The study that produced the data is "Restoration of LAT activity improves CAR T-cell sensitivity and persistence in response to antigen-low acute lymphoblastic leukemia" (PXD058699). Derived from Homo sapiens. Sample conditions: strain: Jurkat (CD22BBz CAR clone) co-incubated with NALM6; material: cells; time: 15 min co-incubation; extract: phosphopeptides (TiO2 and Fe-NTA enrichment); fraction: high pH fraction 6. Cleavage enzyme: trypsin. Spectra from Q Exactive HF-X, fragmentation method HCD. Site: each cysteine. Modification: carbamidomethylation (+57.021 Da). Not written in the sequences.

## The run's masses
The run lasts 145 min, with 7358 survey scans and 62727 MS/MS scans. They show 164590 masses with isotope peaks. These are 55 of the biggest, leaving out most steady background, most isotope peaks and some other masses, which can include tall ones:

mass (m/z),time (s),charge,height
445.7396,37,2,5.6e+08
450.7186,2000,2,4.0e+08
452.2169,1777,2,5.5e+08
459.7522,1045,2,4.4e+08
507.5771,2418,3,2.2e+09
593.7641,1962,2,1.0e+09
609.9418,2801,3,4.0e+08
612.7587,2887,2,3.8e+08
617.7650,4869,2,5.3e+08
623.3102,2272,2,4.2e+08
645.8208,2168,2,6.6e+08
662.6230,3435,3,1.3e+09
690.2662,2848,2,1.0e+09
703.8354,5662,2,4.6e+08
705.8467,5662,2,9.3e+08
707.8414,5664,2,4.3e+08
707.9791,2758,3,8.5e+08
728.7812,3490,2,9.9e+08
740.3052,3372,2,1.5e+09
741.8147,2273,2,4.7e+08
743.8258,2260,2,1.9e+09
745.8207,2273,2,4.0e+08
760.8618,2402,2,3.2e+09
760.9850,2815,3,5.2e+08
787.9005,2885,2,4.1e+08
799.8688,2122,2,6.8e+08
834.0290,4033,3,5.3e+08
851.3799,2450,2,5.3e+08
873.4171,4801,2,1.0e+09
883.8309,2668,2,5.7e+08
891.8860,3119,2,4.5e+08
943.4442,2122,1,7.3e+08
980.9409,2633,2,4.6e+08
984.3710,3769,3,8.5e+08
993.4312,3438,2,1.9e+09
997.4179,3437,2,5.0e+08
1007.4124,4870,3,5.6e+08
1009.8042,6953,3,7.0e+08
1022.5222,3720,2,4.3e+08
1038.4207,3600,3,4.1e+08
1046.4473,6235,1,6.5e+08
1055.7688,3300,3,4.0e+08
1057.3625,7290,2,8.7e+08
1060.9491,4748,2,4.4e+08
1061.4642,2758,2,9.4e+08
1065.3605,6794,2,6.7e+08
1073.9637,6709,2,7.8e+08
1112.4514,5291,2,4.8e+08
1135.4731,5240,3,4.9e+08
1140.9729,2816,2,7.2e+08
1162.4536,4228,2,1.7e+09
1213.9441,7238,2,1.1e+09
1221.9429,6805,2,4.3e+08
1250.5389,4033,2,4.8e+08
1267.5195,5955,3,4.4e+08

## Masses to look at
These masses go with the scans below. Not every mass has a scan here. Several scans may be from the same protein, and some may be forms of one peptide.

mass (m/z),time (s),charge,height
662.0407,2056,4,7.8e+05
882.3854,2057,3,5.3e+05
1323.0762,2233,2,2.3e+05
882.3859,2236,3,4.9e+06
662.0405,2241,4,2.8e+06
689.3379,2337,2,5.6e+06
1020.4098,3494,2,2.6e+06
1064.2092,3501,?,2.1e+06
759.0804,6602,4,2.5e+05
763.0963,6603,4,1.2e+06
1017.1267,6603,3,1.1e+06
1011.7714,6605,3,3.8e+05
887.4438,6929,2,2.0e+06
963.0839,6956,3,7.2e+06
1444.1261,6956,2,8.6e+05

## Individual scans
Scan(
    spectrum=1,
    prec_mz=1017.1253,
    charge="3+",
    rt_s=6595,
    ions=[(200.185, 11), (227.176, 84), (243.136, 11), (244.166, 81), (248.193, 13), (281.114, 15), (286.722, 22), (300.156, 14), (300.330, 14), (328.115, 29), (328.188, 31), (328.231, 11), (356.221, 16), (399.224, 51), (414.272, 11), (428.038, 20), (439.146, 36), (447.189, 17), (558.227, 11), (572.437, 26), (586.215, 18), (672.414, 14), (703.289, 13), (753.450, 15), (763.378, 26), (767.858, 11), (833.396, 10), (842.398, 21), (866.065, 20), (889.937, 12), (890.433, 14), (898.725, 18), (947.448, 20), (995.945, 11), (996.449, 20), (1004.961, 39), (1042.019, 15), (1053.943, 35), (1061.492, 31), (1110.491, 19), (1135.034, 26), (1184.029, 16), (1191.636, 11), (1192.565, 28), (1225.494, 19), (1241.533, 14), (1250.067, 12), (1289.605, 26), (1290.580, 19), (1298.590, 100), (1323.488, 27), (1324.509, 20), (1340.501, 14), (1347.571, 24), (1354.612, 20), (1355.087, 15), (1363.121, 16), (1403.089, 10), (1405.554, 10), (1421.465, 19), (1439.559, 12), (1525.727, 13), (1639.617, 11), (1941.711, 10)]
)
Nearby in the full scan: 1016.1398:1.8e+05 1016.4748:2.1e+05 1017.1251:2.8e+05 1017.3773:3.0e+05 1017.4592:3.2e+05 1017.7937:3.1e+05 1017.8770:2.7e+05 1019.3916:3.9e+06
Proposed peptide: ILEPDDFLDDLDDEDYEEDT(ph)PK(+4)R(+6)R(+6)
ID confidence: confident, 99%
Source protein: Zinc finger protein ubi-d4 (DPF2, Q92785)
Peak assignments: 227.176 b2; 243.136 int(LE); 286.722 y4²⁺; 328.115 int(PDD); 356.221 b3; 572.437 y4; 753.450 y5; 833.396 y13-H3PO4²⁺; 889.937 y14-H3PO4²⁺; 890.433 y14-H3PO4²⁺ M+1; 898.725 y21³⁺; 947.448 y15-H3PO4²⁺; 996.449 y15²⁺; 1004.961 y16-H3PO4²⁺; 1053.943 y16²⁺; 1061.492 y17-H3PO4²⁺; 1110.491 y17²⁺; 1135.034 y18-H3PO4²⁺; 1184.029 y18²⁺; 1191.636 y9-H3PO4; 1192.565 y19-H3PO4²⁺; 1241.533 y19²⁺; 1250.067 y20-H3PO4²⁺; 1289.605 y9; 1298.590 y21-H3PO4²⁺; 1347.571 y21²⁺; 1363.121 y22-H3PO4²⁺; 1403.089 y22-H2O²⁺

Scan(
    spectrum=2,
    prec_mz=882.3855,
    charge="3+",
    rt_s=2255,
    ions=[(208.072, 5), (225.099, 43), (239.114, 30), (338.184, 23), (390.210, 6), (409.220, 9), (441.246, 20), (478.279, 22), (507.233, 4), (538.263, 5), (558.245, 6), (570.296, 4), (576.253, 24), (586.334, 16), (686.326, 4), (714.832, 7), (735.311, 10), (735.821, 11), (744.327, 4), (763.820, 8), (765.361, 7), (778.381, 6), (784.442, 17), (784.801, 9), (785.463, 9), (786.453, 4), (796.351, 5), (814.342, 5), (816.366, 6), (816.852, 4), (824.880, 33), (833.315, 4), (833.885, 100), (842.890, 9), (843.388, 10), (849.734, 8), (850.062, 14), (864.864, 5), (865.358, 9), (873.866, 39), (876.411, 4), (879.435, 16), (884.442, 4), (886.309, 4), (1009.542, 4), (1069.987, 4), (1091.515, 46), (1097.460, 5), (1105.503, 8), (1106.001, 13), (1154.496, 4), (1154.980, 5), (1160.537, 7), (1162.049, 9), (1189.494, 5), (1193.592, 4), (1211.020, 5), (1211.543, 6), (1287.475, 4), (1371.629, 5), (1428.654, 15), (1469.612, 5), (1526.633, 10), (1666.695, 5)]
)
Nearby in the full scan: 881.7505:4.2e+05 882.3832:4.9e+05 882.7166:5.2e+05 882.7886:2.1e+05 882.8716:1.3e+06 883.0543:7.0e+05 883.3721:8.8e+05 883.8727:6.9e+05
Proposed peptide: SHLAEEEGEDKEDS(ph)QPPTPVSQR
ID confidence: confident, 99%
Source protein: Zinc finger protein ubi-d4 (DPF2, Q92785)
Peak assignments: 225.099 b2; 338.184 b3; 390.210 y3; 409.220 b4; 441.246 y8²⁺; 538.263 b5; 586.334 y5; 735.311 b13²⁺; 784.442 y7; 796.351 b7; 849.734 p-H3PO4³⁺; 850.062 p-H3PO4³⁺ M+1; 876.411 y16-H3PO4²⁺; 1009.542 y9; 1069.987 y19-H3PO4²⁺; 1097.460 b10; 1105.503 y20-H3PO4²⁺; 1106.001 y20-H3PO4²⁺ M+1; 1154.496 y20²⁺; 1162.049 y21-H3PO4²⁺; 1193.592 y11-H3PO4; 1211.020 y21²⁺; 1469.612 b13; 1666.695 b15-H3PO4

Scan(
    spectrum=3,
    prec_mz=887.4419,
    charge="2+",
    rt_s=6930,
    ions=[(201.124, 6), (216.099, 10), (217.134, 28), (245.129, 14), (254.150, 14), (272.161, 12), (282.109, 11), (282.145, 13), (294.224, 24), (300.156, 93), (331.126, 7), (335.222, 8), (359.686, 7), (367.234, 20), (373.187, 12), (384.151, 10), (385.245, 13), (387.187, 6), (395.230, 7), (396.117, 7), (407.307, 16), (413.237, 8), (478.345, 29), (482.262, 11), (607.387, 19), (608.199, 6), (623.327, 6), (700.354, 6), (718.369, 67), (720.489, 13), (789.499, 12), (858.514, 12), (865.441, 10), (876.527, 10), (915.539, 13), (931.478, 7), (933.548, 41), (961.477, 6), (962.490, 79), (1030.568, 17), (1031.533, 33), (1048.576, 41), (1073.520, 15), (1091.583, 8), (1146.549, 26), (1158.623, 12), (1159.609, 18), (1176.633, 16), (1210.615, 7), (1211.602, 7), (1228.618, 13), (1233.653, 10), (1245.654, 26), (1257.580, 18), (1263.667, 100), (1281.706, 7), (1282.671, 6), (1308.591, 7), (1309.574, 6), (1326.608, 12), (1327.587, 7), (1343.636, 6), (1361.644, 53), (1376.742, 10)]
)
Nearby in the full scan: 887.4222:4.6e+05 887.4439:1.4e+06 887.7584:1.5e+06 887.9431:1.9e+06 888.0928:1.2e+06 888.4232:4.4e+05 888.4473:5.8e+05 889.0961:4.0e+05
Proposed peptide: EGLISQDGSS(ph)LEALLR(+6)
ID confidence: fairly confident, 85%
Alternative assignments: EGLISQDGS(ph)SLEALLR(+6) (doubtful, 10%)
Source protein: Zinc finger protein ubi-d4 (DPF2, Q92785)
Peak assignments for the first candidate: 201.124 int(IS); 216.099 int(SQ); 272.161 a3; 282.145 b3-H2O; 294.224 y2; 300.156 b3; 331.126 int(SQD); 385.245 a4; 395.230 b4-H2O; 407.307 y3; 413.237 b4; 478.345 y4; 482.262 b5-H2O; 607.387 y5; 789.499 y7-H3PO4; 876.527 y8-H3PO4; 933.548 y9-H3PO4; 1031.533 y9; 1048.576 y10-H3PO4; 1146.549 y10; 1176.633 y11-H3PO4; 1257.580 y11-NH3; 1263.667 y12-H3PO4; 1343.636 y12-H2O; 1361.644 y12; 1376.742 y13-H3PO4

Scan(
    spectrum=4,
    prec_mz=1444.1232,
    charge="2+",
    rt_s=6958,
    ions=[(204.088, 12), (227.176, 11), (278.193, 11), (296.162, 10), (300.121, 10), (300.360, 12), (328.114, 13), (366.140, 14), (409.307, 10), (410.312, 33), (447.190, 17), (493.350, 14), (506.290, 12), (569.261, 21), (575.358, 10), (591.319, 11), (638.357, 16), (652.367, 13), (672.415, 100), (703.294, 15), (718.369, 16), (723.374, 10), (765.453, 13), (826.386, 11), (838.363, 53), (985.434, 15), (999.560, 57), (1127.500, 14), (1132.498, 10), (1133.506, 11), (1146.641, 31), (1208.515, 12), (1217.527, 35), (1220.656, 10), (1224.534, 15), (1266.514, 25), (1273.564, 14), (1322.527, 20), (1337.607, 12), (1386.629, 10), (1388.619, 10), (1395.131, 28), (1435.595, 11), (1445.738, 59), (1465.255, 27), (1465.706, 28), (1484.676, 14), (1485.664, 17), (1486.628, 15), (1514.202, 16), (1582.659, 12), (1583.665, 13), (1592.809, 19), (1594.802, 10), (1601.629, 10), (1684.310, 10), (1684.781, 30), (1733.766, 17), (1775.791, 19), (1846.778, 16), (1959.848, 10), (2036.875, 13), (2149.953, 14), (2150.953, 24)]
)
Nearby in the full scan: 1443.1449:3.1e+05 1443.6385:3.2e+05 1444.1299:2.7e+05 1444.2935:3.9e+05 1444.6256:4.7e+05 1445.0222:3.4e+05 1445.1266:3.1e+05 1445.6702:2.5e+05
Relative to scan 1, the neutral mass is about 162.12 Da lighter. The peaks in common include that scan's b2. Shifted by that mass, divided by the ion's charge: scan 1's y4 to 410.312 (y3 here), y5 to 591.319 (y4 here), y9 to 1127.500 (y8 here), y21²⁺ to 1266.514 (y20²⁺ here).
Proposed peptide: ILEPDDFLDDLDDEDYEEDT(ph)PK(+4)R(+6)
ID confidence: fairly confident, 90%
Source protein: Zinc finger protein ubi-d4 (DPF2, Q92785)
Peak assignments: 227.176 b2; 328.114 int(PDD); 410.312 y3; 493.350 y4-H3PO4; 591.319 y4; 703.294 int(PDDFLD); 1127.500 y8; 1217.527 y20-H3PO4²⁺; 1224.534 y9-H2O; 1266.514 y20²⁺; 1322.527 y21-NH3²⁺; 1388.619 y11-H3PO4; 1395.131 p-H3PO4²⁺; 1435.595 p-NH3²⁺; 1601.629 y12; 1846.778 y15-H3PO4; 1959.848 y16-H3PO4

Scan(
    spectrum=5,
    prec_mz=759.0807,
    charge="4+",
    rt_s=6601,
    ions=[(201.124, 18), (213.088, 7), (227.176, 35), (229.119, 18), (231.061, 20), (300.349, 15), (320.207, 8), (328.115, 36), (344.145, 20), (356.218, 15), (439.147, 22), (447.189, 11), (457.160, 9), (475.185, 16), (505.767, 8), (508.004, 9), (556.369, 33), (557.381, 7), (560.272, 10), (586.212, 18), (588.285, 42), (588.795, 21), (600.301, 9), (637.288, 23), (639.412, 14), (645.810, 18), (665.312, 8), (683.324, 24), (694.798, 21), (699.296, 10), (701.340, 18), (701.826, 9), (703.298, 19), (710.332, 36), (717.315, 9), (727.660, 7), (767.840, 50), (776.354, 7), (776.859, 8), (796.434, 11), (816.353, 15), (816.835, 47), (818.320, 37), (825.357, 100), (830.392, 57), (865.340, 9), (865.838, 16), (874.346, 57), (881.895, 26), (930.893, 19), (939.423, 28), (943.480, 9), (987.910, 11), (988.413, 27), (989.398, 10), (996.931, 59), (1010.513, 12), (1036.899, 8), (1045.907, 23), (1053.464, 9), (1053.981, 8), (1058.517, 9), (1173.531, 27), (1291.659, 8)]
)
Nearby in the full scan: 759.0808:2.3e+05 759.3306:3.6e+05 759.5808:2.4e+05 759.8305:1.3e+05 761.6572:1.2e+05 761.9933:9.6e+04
Compared with scan 1, the neutral mass is about 16.06 Da lighter. The peaks in common include scan 1's b2 and b3. Moved by the same mass, divided by the ion's charge: that scan's y4 to 556.369, y15²⁺ to 988.413, y16²⁺ to 1045.907.
Proposed peptide: ILEPDDFLDDLDDEDYEEDT(ph)PKRR
ID confidence: confident, 99%
Source protein: Zinc finger protein ubi-d4 (DPF2, Q92785)
Peak assignments: 201.124 int(LD-CO); 213.088 int(PD); 227.176 b2; 229.119 int(LD); 231.061 int(DD); 320.207 y5-H3PO4²⁺; 328.115 int(PDD); 344.145 int(LDD); 356.218 b3; 457.160 int(EPDD); 475.185 int(PDDF); 556.369 y4; 588.285 y9-H3PO4²⁺; 637.288 y9²⁺; 639.412 y5-H3PO4; 645.810 y10-H3PO4²⁺; 665.312 b6-H2O; 683.324 b6; 694.798 y10²⁺; 703.298 int(PDDFLD); 710.332 y11-H3PO4²⁺; 767.840 y12-H3PO4²⁺; 816.835 y12²⁺; 825.357 y13-H3PO4²⁺; 830.392 b7; 865.340 y13-H2O²⁺; 865.838 y13-NH3²⁺; 874.346 y13²⁺; 881.895 y14-H3PO4²⁺; 930.893 y14²⁺; 939.423 y15-H3PO4²⁺; 943.480 b8; 988.413 y15²⁺; 996.931 y16-H3PO4²⁺; 1036.899 y16-H2O²⁺; 1045.907 y16²⁺; 1053.464 y17-H3PO4²⁺; 1058.517 b9; 1173.531 b10

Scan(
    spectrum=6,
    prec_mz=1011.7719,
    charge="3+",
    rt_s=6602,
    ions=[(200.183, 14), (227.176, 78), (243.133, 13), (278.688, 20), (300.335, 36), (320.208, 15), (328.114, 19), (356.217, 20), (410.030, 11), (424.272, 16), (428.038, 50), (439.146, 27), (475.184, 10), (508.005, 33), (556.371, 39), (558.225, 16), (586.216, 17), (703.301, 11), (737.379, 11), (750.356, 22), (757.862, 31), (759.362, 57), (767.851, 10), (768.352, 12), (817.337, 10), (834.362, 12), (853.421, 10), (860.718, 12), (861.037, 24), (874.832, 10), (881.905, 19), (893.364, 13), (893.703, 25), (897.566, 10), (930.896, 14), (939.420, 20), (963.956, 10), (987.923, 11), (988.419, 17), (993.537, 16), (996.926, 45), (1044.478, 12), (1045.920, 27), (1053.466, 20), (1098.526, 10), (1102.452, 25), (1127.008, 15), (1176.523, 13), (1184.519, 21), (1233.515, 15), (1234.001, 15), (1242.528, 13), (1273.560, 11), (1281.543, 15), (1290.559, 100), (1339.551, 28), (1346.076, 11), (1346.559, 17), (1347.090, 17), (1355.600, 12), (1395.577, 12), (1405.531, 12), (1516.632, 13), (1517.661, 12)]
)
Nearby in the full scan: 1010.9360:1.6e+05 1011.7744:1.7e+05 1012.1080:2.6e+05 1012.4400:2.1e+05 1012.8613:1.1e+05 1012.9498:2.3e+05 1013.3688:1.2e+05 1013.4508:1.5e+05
The same neutral mass as scan 5, at another charge and at about the same time. Recurring here: scan 5's b2, b3, y4, y14²⁺, y15²⁺ and y16²⁺.
Proposed peptide: ILEPDDFLDDLDDEDYEEDT(ph)PKRR
ID confidence: confident, 99%
Source protein: Zinc finger protein ubi-d4 (DPF2, Q92785)
Peak assignments: 227.176 b2; 243.133 int(LE); 278.688 y4²⁺; 320.208 y5-H3PO4²⁺; 328.114 int(PDD); 356.217 b3; 475.184 int(PDDF); 556.371 y4; 703.301 int(PDDFLD); 737.379 y5; 767.851 y12-H3PO4²⁺; 768.352 y12-H3PO4²⁺ M+1; 881.905 y14-H3PO4²⁺; 893.364 y21³⁺; 893.703 y21³⁺ M+1; 930.896 y14²⁺; 939.420 y15-H3PO4²⁺; 988.419 y15²⁺; 996.926 y16-H3PO4²⁺; 1045.920 y16²⁺; 1053.466 y17-H3PO4²⁺; 1102.452 y17²⁺; 1127.008 y18-H3PO4²⁺; 1184.519 y19-H3PO4²⁺; 1233.515 y19²⁺; 1273.560 y9; 1290.559 y21-H3PO4²⁺; 1339.551 y21²⁺; 1395.577 y22-NH3²⁺

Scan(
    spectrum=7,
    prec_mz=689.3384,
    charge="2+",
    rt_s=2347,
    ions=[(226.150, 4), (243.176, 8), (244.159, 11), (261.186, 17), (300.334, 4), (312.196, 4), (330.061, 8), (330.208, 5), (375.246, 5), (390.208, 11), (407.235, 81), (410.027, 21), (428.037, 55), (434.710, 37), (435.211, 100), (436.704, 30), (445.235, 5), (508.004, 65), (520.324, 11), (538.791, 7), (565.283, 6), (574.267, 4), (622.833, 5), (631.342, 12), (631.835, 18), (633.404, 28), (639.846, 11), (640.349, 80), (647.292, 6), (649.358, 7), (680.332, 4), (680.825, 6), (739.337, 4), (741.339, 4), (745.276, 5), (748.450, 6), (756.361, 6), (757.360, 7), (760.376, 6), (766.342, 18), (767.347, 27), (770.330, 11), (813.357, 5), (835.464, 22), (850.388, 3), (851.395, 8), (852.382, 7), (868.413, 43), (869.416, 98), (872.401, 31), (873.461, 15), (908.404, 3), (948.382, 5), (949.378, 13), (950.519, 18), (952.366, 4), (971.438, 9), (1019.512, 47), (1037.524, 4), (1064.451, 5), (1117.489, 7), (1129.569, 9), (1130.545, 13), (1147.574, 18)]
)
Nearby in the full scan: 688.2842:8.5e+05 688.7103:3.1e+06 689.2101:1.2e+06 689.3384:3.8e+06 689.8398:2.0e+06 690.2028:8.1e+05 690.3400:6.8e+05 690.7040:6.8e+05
Proposed peptide: K(+4)QS(ph)DSDLIPER(+6)
ID confidence: confident, 98%
Source protein: TBC1 domain family member 14 (TBC1D14, Q9P2M4)
Peak assignments: 243.176 b2-H2O; 244.159 b2-NH3; 261.186 b2; 330.208 b3-H3PO4; 390.208 y3-NH3; 407.235 y3; 445.235 b4-H3PO4; 520.324 y4; 633.404 y5; 640.349 p-H3PO4²⁺; 647.292 b6-H3PO4; 680.332 p-H2O²⁺; 680.825 p-NH3²⁺; 745.276 b6; 760.376 b7-H3PO4; 835.464 y7; 873.461 b8-H3PO4; 971.438 b8; 1019.512 y9-H3PO4; 1117.489 y9; 1147.574 y10-H3PO4

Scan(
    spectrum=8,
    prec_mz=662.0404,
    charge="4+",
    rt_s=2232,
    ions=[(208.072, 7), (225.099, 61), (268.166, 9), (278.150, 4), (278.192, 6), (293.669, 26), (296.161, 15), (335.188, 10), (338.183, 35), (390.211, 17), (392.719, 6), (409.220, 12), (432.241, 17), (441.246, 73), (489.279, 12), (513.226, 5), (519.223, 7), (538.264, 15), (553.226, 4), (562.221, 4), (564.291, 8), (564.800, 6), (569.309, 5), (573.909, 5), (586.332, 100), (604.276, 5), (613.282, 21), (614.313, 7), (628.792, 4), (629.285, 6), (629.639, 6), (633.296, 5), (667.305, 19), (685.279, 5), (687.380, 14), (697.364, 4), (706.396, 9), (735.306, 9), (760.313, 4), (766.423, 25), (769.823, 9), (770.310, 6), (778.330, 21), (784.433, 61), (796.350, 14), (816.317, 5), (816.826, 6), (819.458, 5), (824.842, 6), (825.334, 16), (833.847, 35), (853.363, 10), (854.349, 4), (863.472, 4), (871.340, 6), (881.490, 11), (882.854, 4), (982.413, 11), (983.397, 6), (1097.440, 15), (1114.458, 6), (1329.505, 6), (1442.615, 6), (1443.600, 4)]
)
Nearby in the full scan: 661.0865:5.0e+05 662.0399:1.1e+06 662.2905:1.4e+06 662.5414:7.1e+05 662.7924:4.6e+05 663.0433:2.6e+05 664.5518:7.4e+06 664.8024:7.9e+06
The same neutral mass as scan 2, at another charge and at about the same time. Recurring here: scan 2's b5, b7, b10, b13²⁺, y3, y5, y7 and y8²⁺.
Proposed peptide: SHLAEEEGEDKEDS(ph)QPPTPVSQR
ID confidence: confident, 99%
Source protein: Zinc finger protein ubi-d4 (DPF2, Q92785)
Peak assignments: 225.099 b2; 278.150 int(PPT-H2O); 293.669 y5²⁺; 296.161 int(PPT); 335.188 y6-H2O²⁺; 338.183 b3; 390.211 y3; 392.719 y7²⁺; 409.220 b4; 432.241 y8-H2O²⁺; 441.246 y8²⁺; 489.279 y4; 538.264 b5; 569.309 y5-NH3; 586.332 y5; 667.305 b6; 687.380 y6; 735.306 b13²⁺; 766.423 y7-H2O; 769.823 b14-H3PO4²⁺; 784.433 y7; 796.350 b7; 833.847 b15-H3PO4²⁺; 853.363 b8; 863.472 y8-H2O; 881.490 y8; 982.413 b9; 1097.440 b10

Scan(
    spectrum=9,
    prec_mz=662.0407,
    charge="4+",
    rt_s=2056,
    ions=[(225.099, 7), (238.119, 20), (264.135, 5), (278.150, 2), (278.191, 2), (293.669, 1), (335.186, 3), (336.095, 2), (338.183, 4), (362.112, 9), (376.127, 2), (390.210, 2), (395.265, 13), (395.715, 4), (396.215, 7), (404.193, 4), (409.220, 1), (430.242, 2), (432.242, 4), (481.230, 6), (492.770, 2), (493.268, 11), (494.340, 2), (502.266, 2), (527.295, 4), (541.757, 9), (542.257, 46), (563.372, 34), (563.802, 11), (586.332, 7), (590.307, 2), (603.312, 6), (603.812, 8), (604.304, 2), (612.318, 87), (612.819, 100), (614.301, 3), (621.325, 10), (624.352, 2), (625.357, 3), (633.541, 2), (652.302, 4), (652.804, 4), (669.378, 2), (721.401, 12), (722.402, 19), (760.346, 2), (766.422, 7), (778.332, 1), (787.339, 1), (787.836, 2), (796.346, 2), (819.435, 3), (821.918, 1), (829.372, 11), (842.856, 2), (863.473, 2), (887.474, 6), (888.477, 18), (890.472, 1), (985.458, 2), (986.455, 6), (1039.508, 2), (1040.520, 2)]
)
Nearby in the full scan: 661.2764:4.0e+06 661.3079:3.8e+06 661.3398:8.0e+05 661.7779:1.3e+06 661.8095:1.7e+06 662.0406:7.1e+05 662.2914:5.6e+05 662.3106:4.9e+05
The same neutral mass as scan 2, in a different charge state, but 3 min earlier. A modification may sit on another residue here, which would move the fragments between the two sites. Shared peaks include that scan's b2, b3, b4, b7, y3 and y5.
Proposed peptide: SHLAEEEGEDKEDSQPPT(ph)PVSQR
ID confidence: fairly confident, 90%
Source protein: Zinc finger protein ubi-d4 (DPF2, Q92785)
Peak assignments: 225.099 b2; 293.669 y5²⁺; 335.186 y6-H3PO4²⁺; 338.183 b3; 390.210 y3; 409.220 b4; 432.242 y8-H3PO4²⁺; 481.230 y8²⁺; 586.332 y5; 766.422 y7-H3PO4; 778.332 b7-H2O; 796.346 b7; 842.856 b15²⁺; 863.473 y8-H3PO4

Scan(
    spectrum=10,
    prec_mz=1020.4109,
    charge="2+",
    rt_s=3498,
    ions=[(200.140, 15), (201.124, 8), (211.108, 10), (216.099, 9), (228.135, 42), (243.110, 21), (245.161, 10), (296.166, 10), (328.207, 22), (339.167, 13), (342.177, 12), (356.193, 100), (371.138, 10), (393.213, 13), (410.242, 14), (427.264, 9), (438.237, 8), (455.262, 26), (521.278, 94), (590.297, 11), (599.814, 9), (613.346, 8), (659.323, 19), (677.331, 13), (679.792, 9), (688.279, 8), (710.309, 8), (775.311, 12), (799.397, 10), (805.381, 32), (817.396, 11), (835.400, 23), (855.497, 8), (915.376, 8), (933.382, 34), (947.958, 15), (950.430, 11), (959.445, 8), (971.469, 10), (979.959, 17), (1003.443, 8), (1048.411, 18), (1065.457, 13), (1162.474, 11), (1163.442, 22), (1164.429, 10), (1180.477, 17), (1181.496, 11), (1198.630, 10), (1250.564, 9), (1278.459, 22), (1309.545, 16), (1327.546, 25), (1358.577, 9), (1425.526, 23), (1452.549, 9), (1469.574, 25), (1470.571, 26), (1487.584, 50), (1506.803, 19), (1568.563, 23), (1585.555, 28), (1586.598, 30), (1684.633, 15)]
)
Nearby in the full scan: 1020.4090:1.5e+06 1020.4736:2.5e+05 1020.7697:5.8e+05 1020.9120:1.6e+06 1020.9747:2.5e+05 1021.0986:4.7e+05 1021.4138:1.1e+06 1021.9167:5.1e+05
Proposed peptide: LNQVCFDDDGTSS(ph)PQDR(+6)
ID confidence: confident, 99%
Source protein: Nuclear pore complex protein Nup93 (NUP93, Q8N1F7)
Peak assignments: 200.140 a2; 211.108 b2-NH3; 228.135 b2; 243.110 int(NQ); 296.166 y2; 339.167 b3-NH3; 342.177 int(NQV); 356.193 b3; 427.264 a4; 438.237 b4-NH3; 455.262 b4; 521.278 y4; 590.297 y5-H3PO4; 677.331 y6-H3PO4; 688.279 y5; 775.311 y6; 835.400 y8-H3PO4; 915.376 y8-H2O; 933.382 y8; 950.430 y9-H3PO4; 1048.411 y9; 1065.457 y10-H3PO4; 1163.442 y10; 1180.477 y11-H3PO4; 1278.459 y11; 1327.546 y12-H3PO4; 1425.526 y12; 1487.584 y13-H3PO4; 1585.555 y13; 1684.633 y14

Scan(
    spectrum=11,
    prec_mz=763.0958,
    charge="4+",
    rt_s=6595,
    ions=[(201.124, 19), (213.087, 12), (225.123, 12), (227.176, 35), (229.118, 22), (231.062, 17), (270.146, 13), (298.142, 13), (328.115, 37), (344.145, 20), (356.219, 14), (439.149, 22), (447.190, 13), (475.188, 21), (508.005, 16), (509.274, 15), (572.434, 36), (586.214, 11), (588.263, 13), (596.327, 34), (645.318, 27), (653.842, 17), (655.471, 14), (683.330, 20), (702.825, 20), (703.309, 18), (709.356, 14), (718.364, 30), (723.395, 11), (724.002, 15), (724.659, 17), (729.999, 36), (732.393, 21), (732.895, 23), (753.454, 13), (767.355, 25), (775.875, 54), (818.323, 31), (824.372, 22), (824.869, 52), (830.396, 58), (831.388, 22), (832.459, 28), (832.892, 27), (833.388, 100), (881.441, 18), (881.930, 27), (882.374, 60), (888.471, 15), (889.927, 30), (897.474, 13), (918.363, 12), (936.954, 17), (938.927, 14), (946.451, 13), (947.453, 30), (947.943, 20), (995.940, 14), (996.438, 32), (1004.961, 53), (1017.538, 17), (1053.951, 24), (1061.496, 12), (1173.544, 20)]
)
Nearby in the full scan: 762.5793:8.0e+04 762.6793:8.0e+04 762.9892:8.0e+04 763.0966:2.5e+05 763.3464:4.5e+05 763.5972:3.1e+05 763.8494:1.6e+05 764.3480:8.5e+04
Same neutral mass as scan 1, at another charge and at about the same time. Shared peaks include scan 1's b2, b3, y4, y5, y15²⁺ and y16²⁺.
Proposed peptide: ILEPDDFLDDLDDEDYEEDT(ph)PK(+4)R(+6)R(+6)
ID confidence: confident, 99%
Source protein: Zinc finger protein ubi-d4 (DPF2, Q92785)
Peak assignments: 201.124 int(LD-CO); 213.087 int(PD); 227.176 b2; 229.118 int(LD); 231.062 int(DD); 328.115 int(PDD); 344.145 int(LDD); 356.219 b3; 475.188 int(PDDF); 572.434 y4; 596.327 y9-H3PO4²⁺; 645.318 y9²⁺; 653.842 y10-H3PO4²⁺; 655.471 y5-H3PO4; 683.330 b6; 702.825 y10²⁺; 718.364 y11-H3PO4²⁺; 753.454 y5; 767.355 y11²⁺; 775.875 y12-H3PO4²⁺; 824.869 y12²⁺; 830.396 b7; 833.388 y13-H3PO4²⁺; 882.374 y13²⁺; 889.927 y14-H3PO4²⁺; 938.927 y14²⁺; 947.453 y15-H3PO4²⁺; 996.438 y15²⁺; 1004.961 y16-H3PO4²⁺; 1053.951 y16²⁺; 1061.496 y17-H3PO4²⁺; 1173.544 b10

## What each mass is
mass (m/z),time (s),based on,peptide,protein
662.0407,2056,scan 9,SHLAEEEGEDKEDSQPPT(ph)PVSQR,DPF2
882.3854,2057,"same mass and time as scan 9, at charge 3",SHLAEEEGEDKEDSQPPT(ph)PVSQR,DPF2
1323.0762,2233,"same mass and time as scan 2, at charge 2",SHLAEEEGEDKEDS(ph)QPPTPVSQR,DPF2
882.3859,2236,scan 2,SHLAEEEGEDKEDS(ph)QPPTPVSQR,DPF2
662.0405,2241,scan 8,SHLAEEEGEDKEDS(ph)QPPTPVSQR,DPF2
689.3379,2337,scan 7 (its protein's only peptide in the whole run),K(+4)QS(ph)DSDLIPER(+6),TBC1D14 (rests on one peptide)
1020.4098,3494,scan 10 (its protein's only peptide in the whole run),LNQVCFDDDGTSS(ph)PQDR(+6),NUP93 (rests on one peptide)
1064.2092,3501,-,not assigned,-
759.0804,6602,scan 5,ILEPDDFLDDLDDEDYEEDT(ph)PKRR,DPF2
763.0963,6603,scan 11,ILEPDDFLDDLDDEDYEEDT(ph)PK(+4)R(+6)R(+6),DPF2
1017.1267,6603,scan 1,ILEPDDFLDDLDDEDYEEDT(ph)PK(+4)R(+6)R(+6),DPF2
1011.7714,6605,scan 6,ILEPDDFLDDLDDEDYEEDT(ph)PKRR,DPF2
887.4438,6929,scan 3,EGLISQDGSS(ph)LEALLR(+6) (site uncertain),DPF2
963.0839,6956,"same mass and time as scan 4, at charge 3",ILEPDDFLDDLDDEDYEEDT(ph)PK(+4)R(+6),DPF2
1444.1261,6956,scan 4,ILEPDDFLDDLDDEDYEEDT(ph)PK(+4)R(+6),DPF2

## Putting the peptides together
- Scans 1, 2, 3, 4, 5, 6, 8, 9 and 11: 4 peptides of Zinc finger protein ubi-d4 (DPF2, Q92785). These scans cover residues 109-124, 157-180 and 231-253 of its 391 residues.